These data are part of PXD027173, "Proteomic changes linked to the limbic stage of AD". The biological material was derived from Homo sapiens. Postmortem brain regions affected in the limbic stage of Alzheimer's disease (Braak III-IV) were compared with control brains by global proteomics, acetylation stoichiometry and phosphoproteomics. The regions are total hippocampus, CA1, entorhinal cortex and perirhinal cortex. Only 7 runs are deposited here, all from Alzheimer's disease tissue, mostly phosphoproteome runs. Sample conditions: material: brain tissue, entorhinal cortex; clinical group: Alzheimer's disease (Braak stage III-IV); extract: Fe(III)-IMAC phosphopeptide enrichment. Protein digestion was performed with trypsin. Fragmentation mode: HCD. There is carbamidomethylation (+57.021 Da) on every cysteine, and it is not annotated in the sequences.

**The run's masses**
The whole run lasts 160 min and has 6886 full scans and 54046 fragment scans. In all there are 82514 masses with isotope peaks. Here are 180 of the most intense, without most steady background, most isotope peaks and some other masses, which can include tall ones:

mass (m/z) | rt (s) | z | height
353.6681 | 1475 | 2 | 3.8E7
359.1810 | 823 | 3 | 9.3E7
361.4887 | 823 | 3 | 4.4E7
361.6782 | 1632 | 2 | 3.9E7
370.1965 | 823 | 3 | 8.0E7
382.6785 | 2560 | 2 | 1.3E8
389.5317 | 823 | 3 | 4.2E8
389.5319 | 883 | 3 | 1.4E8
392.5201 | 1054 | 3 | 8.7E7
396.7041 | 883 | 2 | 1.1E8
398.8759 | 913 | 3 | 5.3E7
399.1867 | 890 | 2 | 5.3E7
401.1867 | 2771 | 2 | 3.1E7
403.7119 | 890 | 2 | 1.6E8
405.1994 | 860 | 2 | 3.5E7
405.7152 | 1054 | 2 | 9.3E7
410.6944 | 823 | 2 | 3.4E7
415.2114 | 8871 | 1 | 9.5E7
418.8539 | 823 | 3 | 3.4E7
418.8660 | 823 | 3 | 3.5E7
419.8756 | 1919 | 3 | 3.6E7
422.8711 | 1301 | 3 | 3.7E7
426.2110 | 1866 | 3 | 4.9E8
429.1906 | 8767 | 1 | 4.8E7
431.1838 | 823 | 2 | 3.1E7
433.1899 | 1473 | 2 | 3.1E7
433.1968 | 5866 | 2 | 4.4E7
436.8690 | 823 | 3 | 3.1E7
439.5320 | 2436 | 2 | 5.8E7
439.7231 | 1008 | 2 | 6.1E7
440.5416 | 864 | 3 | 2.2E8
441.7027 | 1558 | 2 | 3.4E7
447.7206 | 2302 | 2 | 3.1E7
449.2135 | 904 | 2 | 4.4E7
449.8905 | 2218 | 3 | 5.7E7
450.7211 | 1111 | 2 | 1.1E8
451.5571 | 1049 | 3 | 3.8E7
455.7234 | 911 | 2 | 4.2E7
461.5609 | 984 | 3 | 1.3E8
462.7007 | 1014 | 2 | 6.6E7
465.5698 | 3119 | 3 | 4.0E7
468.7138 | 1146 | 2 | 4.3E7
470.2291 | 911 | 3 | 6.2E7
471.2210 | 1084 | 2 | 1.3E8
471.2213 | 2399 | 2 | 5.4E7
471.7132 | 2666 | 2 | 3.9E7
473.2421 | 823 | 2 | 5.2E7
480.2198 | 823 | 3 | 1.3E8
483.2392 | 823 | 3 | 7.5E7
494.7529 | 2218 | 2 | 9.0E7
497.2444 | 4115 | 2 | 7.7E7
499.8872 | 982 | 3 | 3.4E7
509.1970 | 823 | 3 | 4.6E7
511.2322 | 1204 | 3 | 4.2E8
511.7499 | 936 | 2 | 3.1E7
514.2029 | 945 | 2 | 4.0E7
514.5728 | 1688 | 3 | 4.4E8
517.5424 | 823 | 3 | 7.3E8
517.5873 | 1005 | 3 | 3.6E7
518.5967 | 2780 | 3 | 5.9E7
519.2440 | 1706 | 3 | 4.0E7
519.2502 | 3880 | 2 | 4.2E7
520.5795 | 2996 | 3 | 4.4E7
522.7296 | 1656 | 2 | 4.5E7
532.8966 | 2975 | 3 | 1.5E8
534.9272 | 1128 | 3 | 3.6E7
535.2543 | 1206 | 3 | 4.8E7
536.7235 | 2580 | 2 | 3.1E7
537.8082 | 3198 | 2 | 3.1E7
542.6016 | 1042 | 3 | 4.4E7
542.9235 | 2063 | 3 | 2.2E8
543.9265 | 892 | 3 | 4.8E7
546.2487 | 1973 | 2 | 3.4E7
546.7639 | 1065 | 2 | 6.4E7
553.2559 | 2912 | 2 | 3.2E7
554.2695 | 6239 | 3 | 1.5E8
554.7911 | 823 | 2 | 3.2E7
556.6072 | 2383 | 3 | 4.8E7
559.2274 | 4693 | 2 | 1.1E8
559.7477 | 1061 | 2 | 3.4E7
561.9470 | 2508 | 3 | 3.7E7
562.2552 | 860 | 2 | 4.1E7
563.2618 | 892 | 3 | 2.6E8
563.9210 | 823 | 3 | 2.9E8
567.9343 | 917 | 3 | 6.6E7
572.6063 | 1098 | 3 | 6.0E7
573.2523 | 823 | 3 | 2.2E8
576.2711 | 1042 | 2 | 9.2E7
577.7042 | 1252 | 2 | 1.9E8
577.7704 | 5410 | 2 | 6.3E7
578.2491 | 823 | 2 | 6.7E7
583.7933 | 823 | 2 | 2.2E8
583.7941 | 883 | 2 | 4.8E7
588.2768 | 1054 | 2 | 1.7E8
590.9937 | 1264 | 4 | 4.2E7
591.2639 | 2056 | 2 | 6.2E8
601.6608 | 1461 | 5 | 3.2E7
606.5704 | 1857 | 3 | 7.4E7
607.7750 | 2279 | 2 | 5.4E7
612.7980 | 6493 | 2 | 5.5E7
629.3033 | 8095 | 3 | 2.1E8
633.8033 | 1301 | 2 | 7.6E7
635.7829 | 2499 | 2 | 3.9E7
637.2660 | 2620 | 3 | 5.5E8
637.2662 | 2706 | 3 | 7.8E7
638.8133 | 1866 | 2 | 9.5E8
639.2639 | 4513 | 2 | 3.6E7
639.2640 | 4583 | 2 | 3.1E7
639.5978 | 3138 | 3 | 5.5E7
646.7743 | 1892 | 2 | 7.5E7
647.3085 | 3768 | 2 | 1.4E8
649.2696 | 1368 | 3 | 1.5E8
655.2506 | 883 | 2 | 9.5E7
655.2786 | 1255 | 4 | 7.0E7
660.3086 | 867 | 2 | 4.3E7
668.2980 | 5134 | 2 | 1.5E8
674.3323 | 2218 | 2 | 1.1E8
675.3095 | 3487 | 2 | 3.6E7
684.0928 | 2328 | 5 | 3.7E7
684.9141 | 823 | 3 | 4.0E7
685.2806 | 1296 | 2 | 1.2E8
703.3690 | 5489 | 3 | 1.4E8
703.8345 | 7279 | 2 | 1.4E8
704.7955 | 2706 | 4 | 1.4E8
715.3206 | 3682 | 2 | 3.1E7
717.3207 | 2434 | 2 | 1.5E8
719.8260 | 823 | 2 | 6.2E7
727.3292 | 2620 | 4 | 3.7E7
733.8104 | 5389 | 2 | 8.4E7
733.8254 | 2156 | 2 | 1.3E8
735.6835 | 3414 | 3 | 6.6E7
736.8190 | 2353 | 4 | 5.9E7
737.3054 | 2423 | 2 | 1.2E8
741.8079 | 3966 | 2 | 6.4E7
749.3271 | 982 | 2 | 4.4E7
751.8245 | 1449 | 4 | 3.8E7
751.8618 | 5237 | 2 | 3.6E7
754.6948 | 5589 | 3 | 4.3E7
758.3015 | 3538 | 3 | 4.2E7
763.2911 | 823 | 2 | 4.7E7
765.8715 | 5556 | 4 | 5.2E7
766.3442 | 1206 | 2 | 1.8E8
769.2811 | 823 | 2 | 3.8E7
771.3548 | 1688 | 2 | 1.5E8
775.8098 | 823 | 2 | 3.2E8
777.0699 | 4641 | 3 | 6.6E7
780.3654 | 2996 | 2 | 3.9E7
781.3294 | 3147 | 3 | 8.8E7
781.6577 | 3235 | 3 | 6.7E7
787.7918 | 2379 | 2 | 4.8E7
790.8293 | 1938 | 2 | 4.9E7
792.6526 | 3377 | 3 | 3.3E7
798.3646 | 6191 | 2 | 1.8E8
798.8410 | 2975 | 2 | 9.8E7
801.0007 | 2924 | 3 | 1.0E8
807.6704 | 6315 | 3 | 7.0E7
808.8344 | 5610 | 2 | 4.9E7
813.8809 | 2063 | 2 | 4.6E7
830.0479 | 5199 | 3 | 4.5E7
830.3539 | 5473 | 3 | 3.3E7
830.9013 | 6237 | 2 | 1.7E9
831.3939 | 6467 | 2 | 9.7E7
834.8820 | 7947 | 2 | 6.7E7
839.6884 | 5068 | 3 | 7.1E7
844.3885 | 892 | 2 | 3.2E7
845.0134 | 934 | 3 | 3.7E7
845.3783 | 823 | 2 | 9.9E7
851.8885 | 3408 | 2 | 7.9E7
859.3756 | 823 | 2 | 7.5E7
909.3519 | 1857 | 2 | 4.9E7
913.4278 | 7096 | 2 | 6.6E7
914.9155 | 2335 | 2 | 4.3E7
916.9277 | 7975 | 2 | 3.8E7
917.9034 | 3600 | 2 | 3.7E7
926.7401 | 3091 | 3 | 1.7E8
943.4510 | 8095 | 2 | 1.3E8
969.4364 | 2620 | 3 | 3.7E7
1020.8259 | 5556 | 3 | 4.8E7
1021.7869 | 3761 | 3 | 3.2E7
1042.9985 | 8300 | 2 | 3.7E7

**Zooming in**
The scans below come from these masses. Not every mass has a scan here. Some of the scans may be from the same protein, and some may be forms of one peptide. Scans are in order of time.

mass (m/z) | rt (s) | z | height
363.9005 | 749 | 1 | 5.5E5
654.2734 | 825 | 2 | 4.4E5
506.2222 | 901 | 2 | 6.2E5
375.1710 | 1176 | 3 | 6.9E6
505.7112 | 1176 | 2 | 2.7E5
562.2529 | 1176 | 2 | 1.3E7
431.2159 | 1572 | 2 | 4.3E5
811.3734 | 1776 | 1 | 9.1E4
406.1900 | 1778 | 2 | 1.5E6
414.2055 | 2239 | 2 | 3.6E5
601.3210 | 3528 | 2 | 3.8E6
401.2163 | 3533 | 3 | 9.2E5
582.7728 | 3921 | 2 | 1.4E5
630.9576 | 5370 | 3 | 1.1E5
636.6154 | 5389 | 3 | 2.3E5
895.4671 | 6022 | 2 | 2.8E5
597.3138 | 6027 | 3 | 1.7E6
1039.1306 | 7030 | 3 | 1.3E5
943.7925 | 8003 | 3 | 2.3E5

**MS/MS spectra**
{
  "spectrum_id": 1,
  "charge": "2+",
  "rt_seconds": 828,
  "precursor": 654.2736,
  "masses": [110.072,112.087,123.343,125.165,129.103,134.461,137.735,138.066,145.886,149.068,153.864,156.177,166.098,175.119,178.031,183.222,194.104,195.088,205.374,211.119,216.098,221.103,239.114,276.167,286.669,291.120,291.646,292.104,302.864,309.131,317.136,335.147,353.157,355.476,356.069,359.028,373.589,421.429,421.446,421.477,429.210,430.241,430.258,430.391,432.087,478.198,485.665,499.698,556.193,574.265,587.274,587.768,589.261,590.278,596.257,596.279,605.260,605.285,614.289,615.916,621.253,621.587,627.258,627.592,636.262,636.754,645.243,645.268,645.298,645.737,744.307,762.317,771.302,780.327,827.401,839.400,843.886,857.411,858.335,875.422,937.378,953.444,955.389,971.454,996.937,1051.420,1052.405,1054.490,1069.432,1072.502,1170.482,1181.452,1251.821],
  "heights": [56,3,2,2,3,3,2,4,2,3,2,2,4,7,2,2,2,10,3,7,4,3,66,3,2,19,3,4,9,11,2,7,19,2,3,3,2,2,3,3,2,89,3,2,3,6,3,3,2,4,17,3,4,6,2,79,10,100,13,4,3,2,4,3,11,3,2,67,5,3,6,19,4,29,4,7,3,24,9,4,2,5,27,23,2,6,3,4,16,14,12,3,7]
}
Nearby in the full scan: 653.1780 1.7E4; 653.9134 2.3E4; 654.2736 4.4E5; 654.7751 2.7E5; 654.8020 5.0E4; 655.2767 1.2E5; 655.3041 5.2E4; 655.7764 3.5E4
Identified fragments:
- y1, 175.119
- y2, 276.167
- y4, 430.241
- y7, 771.302
- y8, 858.335
- y9, 955.389
- y9++, 478.198
- y10, 1069.432
- y11, 1170.482
- b2, 239.114
- b3, 353.157
- y9-H3PO4, 857.411
- y9-H2O, 937.378
- y9-H3PO4++, 429.210
- y10-H3PO4, 971.454
- y10-H2O, 1051.420
- y10-NH3, 1052.405
- y11-H3PO4, 1072.502
- b2-H2O, 221.103
- b3-H2O, 335.147
- b8-H3PO4, 780.327
- a2, 211.119
- parent-H3PO4++, 605.285
- parent-H2O++, 645.268
- internal-TN, 216.098
- immonium H, 110.072
- immonium R-NH3, 112.087
Candidate peptides: {"HTNPSSSS(ph)PGTR": 0.75, "HTNPSS(ph)SSPGTR": 0.10, "HTNPSSS(ph)SPGTR": 0.10}
The site of the modification is ambiguous.
Protein: Transforming growth factor-beta receptor-associated protein 1 (TGFBRAP1, Q8WUH2)

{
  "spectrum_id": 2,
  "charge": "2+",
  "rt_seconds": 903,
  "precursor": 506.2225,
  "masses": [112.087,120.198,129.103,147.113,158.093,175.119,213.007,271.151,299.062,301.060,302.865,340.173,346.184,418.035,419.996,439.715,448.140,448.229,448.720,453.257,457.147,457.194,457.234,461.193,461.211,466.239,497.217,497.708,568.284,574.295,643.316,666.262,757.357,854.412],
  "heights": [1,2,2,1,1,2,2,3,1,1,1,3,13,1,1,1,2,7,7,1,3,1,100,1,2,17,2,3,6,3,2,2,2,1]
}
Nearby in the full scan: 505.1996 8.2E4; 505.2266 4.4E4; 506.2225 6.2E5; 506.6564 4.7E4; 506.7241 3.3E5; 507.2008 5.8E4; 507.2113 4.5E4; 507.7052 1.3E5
Identified fragments:
- y1, 175.119
- y4, 346.184
- y5, 461.211
- y6, 574.295
- b2, 271.151
- b5, 666.262
- y1-NH3, 158.093
- y7-H3PO4, 643.316
- y8-H3PO4, 757.357
- b3-H3PO4, 340.173
- b4-H3PO4, 453.257
- b5-H3PO4, 568.284
- parent-H3PO4++, 457.234
- parent-H2O++, 497.217
- parent-NH3++, 497.708
- immonium R-NH3, 112.087
Candidate peptides: {"RNS(ph)LDGGGR": 0.99}
Protein: Kinesin-like protein KIF1C (KIF1C, O43896)

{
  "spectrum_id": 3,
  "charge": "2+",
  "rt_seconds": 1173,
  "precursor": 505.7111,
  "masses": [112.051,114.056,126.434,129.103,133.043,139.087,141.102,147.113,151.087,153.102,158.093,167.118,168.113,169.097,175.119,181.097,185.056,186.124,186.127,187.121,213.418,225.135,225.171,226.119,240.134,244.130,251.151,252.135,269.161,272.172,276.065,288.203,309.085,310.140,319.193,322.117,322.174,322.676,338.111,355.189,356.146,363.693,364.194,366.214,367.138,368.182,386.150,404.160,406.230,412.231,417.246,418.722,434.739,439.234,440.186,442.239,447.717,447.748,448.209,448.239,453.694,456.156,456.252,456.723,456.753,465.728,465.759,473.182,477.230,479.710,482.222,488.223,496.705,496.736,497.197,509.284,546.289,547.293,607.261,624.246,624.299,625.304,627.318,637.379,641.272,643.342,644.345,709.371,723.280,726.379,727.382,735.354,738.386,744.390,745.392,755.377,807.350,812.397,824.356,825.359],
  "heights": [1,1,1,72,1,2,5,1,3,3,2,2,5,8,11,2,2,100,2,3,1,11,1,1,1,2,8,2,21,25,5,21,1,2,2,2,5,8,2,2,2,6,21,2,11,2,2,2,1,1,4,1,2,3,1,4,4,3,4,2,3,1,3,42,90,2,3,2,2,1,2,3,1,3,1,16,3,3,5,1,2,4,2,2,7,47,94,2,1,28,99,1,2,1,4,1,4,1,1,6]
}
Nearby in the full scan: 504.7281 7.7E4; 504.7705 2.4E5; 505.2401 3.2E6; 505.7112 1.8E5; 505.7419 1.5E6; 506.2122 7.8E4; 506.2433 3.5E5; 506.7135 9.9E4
Identified fragments:
- y1, 175.119
- y2, 272.172
- y5, 607.261
- y6, 735.354
- y6++, 368.182
- b2, 276.065
- b3, 404.160
- y1-NH3, 158.093
- y4-H3PO4, 412.231
- y5-H3PO4, 509.284
- y6-H3PO4, 637.379
- y6-H3PO4++, 319.193
- b3-H2O, 386.150
- b6-H3PO4, 641.272
- a1, 133.043
- parent-H3PO4++, 456.723
- parent-H2O++, 496.705
- parent-NH3++, 497.197
Candidate peptides: {"CDKPAS(ph)PR": 0.75}
Protein: Disks large homolog 2 (DLG2, Q15700), if the peptide is right

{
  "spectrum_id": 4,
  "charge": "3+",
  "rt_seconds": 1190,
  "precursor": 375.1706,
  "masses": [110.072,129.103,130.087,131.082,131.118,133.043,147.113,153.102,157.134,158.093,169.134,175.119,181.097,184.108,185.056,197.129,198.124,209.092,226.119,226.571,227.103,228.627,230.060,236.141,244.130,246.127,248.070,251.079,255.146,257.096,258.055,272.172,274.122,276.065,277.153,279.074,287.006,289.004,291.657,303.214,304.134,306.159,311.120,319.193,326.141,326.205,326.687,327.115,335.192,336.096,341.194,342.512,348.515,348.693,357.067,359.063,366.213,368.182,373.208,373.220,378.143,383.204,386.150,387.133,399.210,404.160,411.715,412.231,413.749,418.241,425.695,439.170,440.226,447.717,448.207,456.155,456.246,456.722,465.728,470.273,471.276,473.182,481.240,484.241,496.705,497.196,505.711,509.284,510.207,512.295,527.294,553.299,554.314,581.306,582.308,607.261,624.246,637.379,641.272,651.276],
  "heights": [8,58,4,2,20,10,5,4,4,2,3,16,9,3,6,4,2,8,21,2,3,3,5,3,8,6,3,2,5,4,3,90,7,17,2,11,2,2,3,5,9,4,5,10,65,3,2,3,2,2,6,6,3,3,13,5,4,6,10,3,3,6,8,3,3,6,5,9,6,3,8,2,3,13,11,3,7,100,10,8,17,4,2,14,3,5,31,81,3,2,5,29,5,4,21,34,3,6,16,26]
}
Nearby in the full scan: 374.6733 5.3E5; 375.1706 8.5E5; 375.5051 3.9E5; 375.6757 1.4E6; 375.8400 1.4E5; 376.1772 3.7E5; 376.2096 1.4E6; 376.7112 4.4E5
Identified fragments:
- y1, 175.119
- y2, 272.172
- y3, 439.170
- y4, 510.207
- y5, 607.261
- y5++, 304.134
- y6++, 368.182
- y7++, 425.695
- y8++, 505.711
- b2, 274.122
- y1-NH3, 158.093
- y2-NH3, 255.146
- y3-H3PO4, 341.194
- y4-H3PO4, 412.231
- y5-H3PO4, 509.284
- y6-H3PO4, 637.379
- y6-H3PO4++, 319.193
- y8-H3PO4++, 456.722
- y8-H2O++, 496.705
- y8-NH3++, 497.196
- a2, 246.127
- parent-H3PO4+++, 342.512
- internal-DK, 244.130
- internal-CD-CO, 248.070
- internal-CD, 276.065
- internal-PAS(ph), 336.096
- internal-CDK, 404.160
- immonium C(cam), 133.043
Candidate peptides: {"LCDKPAS(ph)PR": 0.99}
Protein: Disks large homolog 2 (DLG2, Q15700)

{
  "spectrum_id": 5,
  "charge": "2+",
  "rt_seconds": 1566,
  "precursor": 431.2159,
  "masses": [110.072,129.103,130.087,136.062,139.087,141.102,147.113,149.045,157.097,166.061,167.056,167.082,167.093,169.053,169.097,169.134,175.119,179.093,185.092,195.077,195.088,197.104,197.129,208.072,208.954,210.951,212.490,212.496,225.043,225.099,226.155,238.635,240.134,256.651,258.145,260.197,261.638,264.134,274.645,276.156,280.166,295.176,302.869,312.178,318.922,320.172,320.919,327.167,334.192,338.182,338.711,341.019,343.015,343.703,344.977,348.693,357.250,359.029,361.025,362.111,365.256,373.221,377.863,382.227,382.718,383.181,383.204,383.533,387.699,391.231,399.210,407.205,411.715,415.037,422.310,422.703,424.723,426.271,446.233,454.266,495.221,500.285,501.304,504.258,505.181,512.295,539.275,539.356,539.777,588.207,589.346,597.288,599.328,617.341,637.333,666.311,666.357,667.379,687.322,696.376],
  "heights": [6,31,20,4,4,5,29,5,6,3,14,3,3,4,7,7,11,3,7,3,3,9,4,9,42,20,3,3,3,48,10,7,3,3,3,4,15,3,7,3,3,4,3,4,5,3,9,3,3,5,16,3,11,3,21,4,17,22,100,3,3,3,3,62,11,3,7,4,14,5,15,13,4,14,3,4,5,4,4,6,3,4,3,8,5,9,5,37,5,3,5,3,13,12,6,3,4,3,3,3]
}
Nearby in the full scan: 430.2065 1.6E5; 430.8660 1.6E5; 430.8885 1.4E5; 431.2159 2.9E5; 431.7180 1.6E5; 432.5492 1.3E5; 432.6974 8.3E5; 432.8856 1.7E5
Identified fragments:
- y1, 147.113
- y2, 260.197
- y3, 357.250
- y5, 637.333
- y6++, 387.699
- b2, 225.099
- b3, 338.182
- b4, 505.181
- y1-H2O, 129.103
- y1-NH3, 130.087
- y4-H3PO4, 426.271
- y5-H3PO4, 539.356
- y6-H3PO4++, 338.711
- b3-H2O, 320.172
- b4-H3PO4, 407.205
- b5-H3PO4, 504.258
- b6-H3PO4, 617.341
- a2, 197.104
- parent-H3PO4++, 382.227
- parent-NH3++, 422.703
- immonium H, 110.072
Candidate peptides: {"SHIS(ph)PLK": 0.98}
Protein: Disks large homolog 2 (DLG2, Q15700) (or a close relative)

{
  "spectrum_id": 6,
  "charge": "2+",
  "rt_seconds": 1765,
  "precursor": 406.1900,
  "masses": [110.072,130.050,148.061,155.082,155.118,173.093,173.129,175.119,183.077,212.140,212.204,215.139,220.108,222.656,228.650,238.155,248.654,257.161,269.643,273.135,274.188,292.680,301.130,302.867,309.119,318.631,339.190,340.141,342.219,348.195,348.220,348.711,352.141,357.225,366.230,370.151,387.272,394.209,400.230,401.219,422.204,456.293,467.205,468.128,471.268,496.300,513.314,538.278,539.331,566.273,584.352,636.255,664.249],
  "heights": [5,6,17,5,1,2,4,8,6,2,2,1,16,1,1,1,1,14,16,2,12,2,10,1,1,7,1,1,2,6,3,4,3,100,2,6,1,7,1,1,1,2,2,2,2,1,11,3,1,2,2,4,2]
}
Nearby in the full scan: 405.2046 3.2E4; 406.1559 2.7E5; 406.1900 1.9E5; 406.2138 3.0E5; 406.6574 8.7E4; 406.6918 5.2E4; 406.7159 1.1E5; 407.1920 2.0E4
Identified fragments:
- y1, 175.119
- y2, 274.188
- y3, 387.272
- y2-NH3, 257.161
- y4-H3PO4, 456.293
- y4-H3PO4++, 228.650
- y5-H3PO4, 513.314
- y6-H3PO4, 584.352
- y6-H3PO4++, 292.680
- b2-H2O, 183.077
- a2, 173.093
Candidate peptides: {"EAGS(ph)IVR": 0.99}
Protein: Disks large homolog 2 (DLG2, Q15700) (or a close relative)

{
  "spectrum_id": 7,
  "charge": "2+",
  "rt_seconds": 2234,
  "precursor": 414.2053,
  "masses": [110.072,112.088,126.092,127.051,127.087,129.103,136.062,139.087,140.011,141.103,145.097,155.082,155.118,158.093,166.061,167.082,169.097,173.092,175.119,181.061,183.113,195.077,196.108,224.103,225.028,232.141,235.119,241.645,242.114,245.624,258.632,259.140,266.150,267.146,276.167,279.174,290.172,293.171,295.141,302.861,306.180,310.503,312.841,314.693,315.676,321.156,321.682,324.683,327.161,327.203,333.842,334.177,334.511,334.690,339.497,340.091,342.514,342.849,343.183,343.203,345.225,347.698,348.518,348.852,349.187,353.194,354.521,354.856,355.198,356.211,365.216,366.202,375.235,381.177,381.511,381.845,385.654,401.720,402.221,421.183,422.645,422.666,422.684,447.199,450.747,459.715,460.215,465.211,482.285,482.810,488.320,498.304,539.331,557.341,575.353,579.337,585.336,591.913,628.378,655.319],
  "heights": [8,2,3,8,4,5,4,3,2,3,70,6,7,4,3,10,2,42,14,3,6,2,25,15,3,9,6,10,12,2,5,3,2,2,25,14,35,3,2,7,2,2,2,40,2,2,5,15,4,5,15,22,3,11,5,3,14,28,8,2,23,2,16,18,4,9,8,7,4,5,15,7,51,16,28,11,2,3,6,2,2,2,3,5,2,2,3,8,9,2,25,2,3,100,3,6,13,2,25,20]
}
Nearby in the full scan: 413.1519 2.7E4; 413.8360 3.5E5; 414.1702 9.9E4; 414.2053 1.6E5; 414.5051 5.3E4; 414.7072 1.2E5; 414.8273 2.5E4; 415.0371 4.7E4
Identified fragments:
- y1, 175.119
- y2, 276.167
- y3, 375.235
- y4, 488.320
- y5, 655.319
- b2, 173.092
- b3, 340.091
- y1-NH3, 158.093
- y2-NH3, 259.140
- y5-H3PO4, 557.341
- y5-H3PO4++, 279.174
- y6-H3PO4, 628.378
- y6-H3PO4++, 314.693
- b2-H2O, 155.082
- b3-H3PO4, 242.114
- b4-H3PO4, 355.198
- a2, 145.097
- parent-H3PO4++, 365.216
- immonium R-NH3, 112.088
Candidate peptides: {"TAS(ph)LVTR": 0.99}
Protein: Serine/threonine-protein kinase TAO1 (TAOK1, Q7L7X3)

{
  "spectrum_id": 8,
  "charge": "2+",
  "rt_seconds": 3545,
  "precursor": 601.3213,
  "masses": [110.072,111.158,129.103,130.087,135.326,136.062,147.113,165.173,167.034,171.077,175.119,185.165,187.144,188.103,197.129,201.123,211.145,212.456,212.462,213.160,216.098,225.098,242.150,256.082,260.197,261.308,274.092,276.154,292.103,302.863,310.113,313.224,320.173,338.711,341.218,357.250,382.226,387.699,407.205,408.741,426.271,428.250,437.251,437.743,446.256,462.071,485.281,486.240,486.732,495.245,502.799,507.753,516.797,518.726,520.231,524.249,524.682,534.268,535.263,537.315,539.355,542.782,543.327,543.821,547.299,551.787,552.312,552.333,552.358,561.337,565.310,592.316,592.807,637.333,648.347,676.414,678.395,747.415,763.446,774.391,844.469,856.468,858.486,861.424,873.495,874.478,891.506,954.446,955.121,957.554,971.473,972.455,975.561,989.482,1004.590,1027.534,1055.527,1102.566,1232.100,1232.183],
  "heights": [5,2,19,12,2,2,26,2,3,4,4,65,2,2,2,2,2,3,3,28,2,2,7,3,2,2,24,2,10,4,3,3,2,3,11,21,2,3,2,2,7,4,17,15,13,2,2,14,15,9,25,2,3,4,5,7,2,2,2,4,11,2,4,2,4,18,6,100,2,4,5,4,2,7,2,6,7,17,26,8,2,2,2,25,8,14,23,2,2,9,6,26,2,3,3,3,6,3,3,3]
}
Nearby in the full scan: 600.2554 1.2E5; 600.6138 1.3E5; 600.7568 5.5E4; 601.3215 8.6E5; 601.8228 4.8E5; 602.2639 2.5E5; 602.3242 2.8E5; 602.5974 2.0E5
Against scan 5, this peptide measures about 340.21 Da heavier. The peaks in common include scan 5's y1, y2, y3, y5 and y6++. Moved by the same mass: scan 5's b2 to 565.310 (b5 here), b3 to 678.395 (b6 here).
Identified fragments:
- y1, 147.113
- y2, 260.197
- y3, 357.250
- y4, 524.249
- y5, 637.333
- y6, 774.391
- y6++, 387.699
- y7, 861.424
- y8, 989.482
- y8++, 495.245
- y9, 1102.566
- y9++, 551.787
- b2, 213.160
- b3, 341.218
- b4, 428.250
- b5, 565.310
- b6, 678.395
- b9, 1055.527
- y1-H2O, 129.103
- y1-NH3, 130.087
- y4-H3PO4, 426.271
- y5-H3PO4, 539.355
- y6-H3PO4, 676.414
- y6-H3PO4++, 338.711
- y7-H3PO4, 763.446
- y7-H3PO4++, 382.226
- y8-H3PO4, 891.506
- y8-H2O, 971.473
- y8-NH3, 972.455
- y8-H3PO4++, 446.256
- y8-H2O++, 486.240
- y8-NH3++, 486.732
- y9-H3PO4, 1004.590
- y9-H3PO4++, 502.799
- y9-H2O++, 542.782
- b5-H2O, 547.299
- b7-H3PO4, 747.415
- b8-H3PO4, 844.469
- b9-H3PO4, 957.554
- a2, 185.165
- a3, 313.224
- a5, 537.315
- a9, 1027.534
- parent-H3PO4++, 552.333
- parent-H2O++, 592.316
- parent-NH3++, 592.807
- internal-QS-CO, 188.103
- internal-PL, 211.145
- internal-QS, 216.098
- internal-SH, 225.098
- internal-LQ, 242.150
- immonium H, 110.072
Candidate peptides: {"VLQSHIS(ph)PLK": 0.99}
Protein: Disks large homolog 2 (DLG2, Q15700)

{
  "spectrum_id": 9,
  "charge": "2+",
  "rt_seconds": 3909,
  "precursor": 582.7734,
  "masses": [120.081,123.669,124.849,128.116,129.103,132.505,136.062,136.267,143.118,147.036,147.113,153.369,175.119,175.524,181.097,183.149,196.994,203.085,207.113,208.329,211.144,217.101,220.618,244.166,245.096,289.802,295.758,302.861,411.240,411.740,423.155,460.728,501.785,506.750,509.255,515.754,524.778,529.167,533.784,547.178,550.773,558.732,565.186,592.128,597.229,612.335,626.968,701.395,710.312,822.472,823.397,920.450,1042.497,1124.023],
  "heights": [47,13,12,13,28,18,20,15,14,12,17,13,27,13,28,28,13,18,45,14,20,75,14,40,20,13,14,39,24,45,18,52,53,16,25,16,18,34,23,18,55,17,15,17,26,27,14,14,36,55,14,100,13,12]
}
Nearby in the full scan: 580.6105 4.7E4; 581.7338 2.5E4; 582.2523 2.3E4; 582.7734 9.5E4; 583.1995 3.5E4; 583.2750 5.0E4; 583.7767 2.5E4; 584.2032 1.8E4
Identified fragments:
- y1, 147.113
- y2, 244.166
- y5, 597.229
- y6, 710.312
- y7, 823.397
- y8, 920.450
- y8++, 460.728
- y9++, 509.255
- b2, 245.096
- y1-H2O, 129.103
- y6-H3PO4, 612.335
- y8-H3PO4, 822.472
- y8-H3PO4++, 411.740
- b2-CH4SO, 181.097
- a2, 217.101
- parent-H3PO4++, 533.784
- parent-CH4SO++, 550.773
Candidate peptides: {"M(ox)PPLIADS(ph)PK": 0.99}
Protein: 5'-AMP-activated protein kinase catalytic subunit alpha-2 (PRKAA2, P54646)

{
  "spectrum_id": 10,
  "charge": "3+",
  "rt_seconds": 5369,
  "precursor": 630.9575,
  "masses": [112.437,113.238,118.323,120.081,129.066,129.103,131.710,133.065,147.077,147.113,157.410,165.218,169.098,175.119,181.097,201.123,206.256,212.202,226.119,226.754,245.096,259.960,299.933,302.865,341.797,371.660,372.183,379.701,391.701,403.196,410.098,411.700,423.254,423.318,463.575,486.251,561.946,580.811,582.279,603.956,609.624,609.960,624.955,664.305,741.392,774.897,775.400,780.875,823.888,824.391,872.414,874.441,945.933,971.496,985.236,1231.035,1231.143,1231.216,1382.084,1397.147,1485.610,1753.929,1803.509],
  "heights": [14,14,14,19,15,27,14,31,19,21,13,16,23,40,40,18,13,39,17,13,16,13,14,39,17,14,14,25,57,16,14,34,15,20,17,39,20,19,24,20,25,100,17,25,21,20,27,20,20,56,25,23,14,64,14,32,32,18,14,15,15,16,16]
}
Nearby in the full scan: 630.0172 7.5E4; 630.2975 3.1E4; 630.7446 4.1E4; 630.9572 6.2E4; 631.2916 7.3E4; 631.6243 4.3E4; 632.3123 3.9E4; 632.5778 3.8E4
Identified fragments:
- y1, 175.119
- y5, 664.305
- y7, 874.441
- y8, 971.496
- y8++, 486.251
- y14++, 823.888
- y15++, 872.414
- b2, 245.096
- y14-H3PO4++, 774.897
- b2-CH4SO, 181.097
- b8-H3PO4++, 411.700
- parent-CH4SO+++, 609.624
- parent-H2O+++, 624.955
- parent++, 945.933
- y14-H3PO4++ isotope, 775.400
Candidate peptides: {"M(ox)PSARPPS(ph)PPLSSWER": 0.80, "M(ox)PS(ph)ARPPSPPLSSWER": 0.10}
The site of the modification is ambiguous.
Protein: Kinesin-like protein KIF1C (KIF1C, O43896)

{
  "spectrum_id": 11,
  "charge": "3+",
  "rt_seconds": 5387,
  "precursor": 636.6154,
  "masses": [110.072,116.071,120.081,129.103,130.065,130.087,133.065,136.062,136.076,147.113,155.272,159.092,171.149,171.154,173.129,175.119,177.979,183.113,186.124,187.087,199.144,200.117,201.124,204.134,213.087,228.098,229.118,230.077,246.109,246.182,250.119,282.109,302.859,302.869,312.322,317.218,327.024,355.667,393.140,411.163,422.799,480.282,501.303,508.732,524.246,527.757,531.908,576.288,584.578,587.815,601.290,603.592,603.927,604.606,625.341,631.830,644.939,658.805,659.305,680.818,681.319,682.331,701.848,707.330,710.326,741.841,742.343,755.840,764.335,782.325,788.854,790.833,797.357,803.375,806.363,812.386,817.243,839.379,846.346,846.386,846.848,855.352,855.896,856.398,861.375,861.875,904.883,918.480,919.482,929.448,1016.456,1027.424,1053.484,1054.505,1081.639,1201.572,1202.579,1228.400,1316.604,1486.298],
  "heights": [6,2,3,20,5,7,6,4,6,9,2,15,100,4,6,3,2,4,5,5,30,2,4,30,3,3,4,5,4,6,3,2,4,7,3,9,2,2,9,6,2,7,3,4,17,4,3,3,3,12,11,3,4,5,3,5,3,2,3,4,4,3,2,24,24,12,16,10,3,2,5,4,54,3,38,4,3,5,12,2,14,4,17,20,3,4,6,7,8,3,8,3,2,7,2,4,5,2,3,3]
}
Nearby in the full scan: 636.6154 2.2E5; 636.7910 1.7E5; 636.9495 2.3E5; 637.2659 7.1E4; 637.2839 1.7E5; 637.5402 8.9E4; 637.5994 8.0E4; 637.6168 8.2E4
Identified fragments:
- y1, 147.113
- y2, 204.134
- y3, 317.218
- y4, 480.282
- y7, 839.379
- y9, 1054.505
- y9++, 527.757
- y10, 1201.572
- y10++, 601.290
- y11, 1316.604
- y11++, 658.805
- y12++, 707.330
- y13++, 790.833
- y14++, 855.352
- y15++, 904.883
- y15+++, 603.592
- b2, 199.144
- y1-H2O, 129.103
- y1-NH3, 130.087
- y2-H2O, 186.124
- y13-H3PO4++, 741.841
- y13-NH3++, 782.325
- y14-H3PO4++, 806.363
- y14-H2O++, 846.346
- y15-H3PO4++, 855.896
- a2, 171.149
- internal-VE-CO, 201.124
- internal-PD, 213.087
- internal-VE, 229.118
- immonium F, 120.081
- immonium Y, 136.076
- y15+++ isotope, 603.927
- y11++ isotope, 659.305
- y13-H3PO4++ isotope, 742.343
- y14-H2O++ isotope, 846.848
- y15-H3PO4++ isotope, 856.398
- y10 isotope, 1202.579
Candidate peptides: {"VVES(ph)PDFSKDEDYLGK": 0.99}
Protein: SEC23-interacting protein (SEC23IP, Q9Y6Y8)

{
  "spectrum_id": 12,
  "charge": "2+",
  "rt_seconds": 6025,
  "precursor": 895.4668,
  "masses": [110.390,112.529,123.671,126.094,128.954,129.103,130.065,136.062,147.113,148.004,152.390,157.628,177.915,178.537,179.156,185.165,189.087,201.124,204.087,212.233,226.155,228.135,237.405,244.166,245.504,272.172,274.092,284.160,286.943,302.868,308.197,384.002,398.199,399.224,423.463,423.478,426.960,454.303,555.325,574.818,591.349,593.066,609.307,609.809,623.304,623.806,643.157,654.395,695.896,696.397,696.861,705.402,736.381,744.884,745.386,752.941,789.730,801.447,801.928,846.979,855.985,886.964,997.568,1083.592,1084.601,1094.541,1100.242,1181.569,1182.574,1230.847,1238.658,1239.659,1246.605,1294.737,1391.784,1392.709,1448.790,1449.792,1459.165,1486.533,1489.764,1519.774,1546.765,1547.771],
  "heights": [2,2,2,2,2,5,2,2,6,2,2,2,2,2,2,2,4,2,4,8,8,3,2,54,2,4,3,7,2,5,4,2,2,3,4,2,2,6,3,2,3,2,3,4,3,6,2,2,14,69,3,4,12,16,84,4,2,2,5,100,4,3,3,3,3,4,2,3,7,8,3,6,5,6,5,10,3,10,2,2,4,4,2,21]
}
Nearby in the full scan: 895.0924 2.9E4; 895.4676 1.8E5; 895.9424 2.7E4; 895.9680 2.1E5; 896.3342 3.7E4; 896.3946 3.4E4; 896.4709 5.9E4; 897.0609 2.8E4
Identified fragments:
- y1, 147.113
- y2, 244.166
- y4, 454.303
- y9, 1094.541
- y10, 1181.569
- y13++, 744.884
- b2, 189.087
- b4, 399.224
- b7, 696.397
- b14, 1546.765
- y1-H2O, 129.103
- y2-H2O, 226.155
- y10-H3PO4, 1083.592
- y13-H3PO4++, 695.896
- b3-H2O, 284.160
- b6-H2O, 591.349
- b12-H3PO4, 1238.658
- b14-H3PO4, 1448.790
- internal-LPP, 308.197
- y10-H3PO4 isotope, 1084.601
Candidate peptides: {"TSLPPISPGRYS(ph)PIPK": 0.95}
Protein: Disks large homolog 2 (DLG2, Q15700)

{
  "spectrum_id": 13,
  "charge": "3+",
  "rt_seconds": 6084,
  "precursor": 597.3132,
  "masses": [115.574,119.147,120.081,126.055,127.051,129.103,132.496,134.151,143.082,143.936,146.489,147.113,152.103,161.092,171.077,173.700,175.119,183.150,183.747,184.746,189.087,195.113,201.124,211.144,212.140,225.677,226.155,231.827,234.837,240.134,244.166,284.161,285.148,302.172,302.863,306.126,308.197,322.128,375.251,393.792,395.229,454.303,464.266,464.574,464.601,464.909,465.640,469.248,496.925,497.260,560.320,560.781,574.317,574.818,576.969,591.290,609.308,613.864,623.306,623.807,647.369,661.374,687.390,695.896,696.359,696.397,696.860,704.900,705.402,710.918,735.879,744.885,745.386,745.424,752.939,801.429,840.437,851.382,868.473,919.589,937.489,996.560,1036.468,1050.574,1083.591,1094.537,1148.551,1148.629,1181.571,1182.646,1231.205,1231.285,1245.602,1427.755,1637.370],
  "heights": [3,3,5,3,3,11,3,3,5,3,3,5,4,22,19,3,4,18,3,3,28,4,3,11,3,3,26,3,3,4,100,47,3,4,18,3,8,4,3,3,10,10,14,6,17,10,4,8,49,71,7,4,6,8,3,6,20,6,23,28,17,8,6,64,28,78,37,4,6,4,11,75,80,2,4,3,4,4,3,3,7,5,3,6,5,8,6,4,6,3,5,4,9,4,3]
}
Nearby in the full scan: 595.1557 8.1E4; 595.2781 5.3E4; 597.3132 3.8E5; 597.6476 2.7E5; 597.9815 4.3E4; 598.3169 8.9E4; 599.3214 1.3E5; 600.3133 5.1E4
Same neutral mass as scan 12, at another charge. Recurring here: that scan's b2, b7, y1, y2, y4, y9, y10 and y13++.
Identified fragments:
- y1, 147.113
- y2, 244.166
- y4, 454.303
- y9, 1094.537
- y10, 1181.571
- y10++, 591.290
- y12++, 696.359
- y13++, 744.885
- y13+++, 496.925
- y14++, 801.429
- b2, 189.087
- b3, 302.172
- b7, 696.397
- y1-H2O, 129.103
- y2-H2O, 226.155
- y9-H3PO4, 996.560
- y10-H3PO4, 1083.591
- y12-H3PO4++, 647.369
- y13-H3PO4++, 695.896
- y13-H2O++, 735.879
- b2-H2O, 171.077
- b3-H2O, 284.161
- a2, 161.092
- internal-LP-CO, 183.150
- internal-PP, 195.113
- internal-SL, 201.124
- internal-LP, 211.144
- internal-LPP, 308.197
- internal-SLPP, 395.229
- y13+++ isotope, 497.260
- y12++ isotope, 696.860
- y13++ isotope, 745.386
Candidate peptides: {"TSLPPISPGRYS(ph)PIPK": 0.95}
Protein: Disks large homolog 2 (DLG2, Q15700)

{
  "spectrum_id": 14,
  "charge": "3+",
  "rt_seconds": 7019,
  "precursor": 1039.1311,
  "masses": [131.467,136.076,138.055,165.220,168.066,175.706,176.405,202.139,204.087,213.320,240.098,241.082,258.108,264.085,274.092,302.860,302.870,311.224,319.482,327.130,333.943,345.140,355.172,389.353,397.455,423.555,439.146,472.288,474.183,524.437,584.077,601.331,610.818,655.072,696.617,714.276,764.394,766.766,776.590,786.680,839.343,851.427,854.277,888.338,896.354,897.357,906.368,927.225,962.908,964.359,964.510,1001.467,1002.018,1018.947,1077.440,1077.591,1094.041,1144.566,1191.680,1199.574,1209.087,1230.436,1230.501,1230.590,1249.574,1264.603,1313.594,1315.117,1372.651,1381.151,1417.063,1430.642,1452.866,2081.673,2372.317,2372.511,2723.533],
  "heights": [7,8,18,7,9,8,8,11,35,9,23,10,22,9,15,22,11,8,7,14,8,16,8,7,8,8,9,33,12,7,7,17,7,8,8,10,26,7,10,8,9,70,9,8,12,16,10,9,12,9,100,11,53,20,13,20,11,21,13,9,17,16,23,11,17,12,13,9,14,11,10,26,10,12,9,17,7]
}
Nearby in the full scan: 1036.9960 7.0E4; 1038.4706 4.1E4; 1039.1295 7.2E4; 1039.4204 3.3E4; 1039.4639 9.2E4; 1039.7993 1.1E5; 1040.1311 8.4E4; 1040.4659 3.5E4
Identified fragments:
- y4, 472.288
- y5, 601.331
- y6, 764.394
- y7, 851.427
- y8, 964.510
- y9, 1077.591
- b2, 258.108
- b3, 345.140
- b4, 474.183
- b2-H2O, 240.098
- b2-NH3, 241.082
- b3-H2O, 327.130
- immonium Y, 136.076
Candidate peptides: {"EQSEQETS(ph)DPERGQEDLILSYEPVTR": 0.60, "EQSEQET(ph)SDPERGQEDLILSYEPVTR": 0.25}
The site of the modification is ambiguous.
Protein: Disks large homolog 2 (DLG2, Q15700)

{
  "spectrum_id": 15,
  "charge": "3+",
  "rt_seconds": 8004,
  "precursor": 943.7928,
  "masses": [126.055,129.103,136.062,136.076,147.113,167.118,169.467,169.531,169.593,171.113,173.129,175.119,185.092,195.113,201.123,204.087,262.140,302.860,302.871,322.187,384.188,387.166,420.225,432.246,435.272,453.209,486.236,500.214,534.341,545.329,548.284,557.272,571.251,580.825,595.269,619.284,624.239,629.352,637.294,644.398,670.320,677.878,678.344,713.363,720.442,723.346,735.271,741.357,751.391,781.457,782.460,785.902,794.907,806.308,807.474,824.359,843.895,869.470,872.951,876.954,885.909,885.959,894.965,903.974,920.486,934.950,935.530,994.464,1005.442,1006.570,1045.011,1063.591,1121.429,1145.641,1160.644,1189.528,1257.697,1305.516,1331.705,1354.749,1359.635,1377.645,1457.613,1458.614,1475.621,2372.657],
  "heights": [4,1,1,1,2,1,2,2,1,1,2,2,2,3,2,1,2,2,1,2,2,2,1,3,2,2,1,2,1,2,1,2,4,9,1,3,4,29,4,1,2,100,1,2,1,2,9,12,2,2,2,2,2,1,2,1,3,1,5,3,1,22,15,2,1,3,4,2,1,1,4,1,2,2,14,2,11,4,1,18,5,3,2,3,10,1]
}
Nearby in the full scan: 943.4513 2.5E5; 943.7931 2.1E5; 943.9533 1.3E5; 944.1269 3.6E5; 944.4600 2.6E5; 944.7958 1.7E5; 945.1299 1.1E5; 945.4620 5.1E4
Identified fragments: nothing assigned
Candidate peptides: none found

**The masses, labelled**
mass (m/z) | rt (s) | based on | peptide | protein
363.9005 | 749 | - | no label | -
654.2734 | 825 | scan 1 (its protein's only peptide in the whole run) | HTNPSSSS(ph)PGTR (site uncertain) | TGFBRAP1 (rests on one peptide)
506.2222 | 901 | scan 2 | RNS(ph)LDGGGR | KIF1C
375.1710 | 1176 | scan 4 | LCDKPAS(ph)PR | DLG2
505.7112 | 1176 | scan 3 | CDKPAS(ph)PR (uncertain) | DLG2, if the peptide is right
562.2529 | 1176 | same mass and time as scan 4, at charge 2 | LCDKPAS(ph)PR | DLG2
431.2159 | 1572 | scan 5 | SHIS(ph)PLK | DLG2 (or a close relative)
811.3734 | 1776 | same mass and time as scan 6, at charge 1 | EAGS(ph)IVR | DLG2 (or a close relative)
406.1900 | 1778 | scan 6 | EAGS(ph)IVR | DLG2 (or a close relative)
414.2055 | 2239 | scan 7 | TAS(ph)LVTR | TAOK1
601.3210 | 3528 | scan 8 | VLQSHIS(ph)PLK | DLG2
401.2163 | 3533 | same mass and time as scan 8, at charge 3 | VLQSHIS(ph)PLK | DLG2
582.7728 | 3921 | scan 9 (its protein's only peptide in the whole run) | M(ox)PPLIADS(ph)PK | PRKAA2 (rests on one peptide)
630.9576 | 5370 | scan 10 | M(ox)PSARPPS(ph)PPLSSWER (site uncertain) | KIF1C
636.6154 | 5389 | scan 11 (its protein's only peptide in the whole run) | VVES(ph)PDFSKDEDYLGK | SEC23IP (rests on one peptide)
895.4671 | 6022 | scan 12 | TSLPPISPGRYS(ph)PIPK | DLG2
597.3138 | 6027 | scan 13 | TSLPPISPGRYS(ph)PIPK | DLG2
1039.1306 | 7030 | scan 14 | EQSEQETS(ph)DPERGQEDLILSYEPVTR (site uncertain) | DLG2
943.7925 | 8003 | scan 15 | no label | -

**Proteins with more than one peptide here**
- Scans 2 and 10: 2 peptides of Kinesin-like protein KIF1C (KIF1C, O43896). These scans cover residues 908-923 and 1031-1039 of its 1103 residues.
- Scans 4, 5, 6, 8, 12, 13 and 14: 6 peptides of Disks large homolog 2 (DLG2, Q15700). These scans cover residues 59-68, 172-178, 317-332, 354-362 and 649-674 of its 870 residues. 2 of the peptides could also come from a close relative. Scan 3 may belong here too.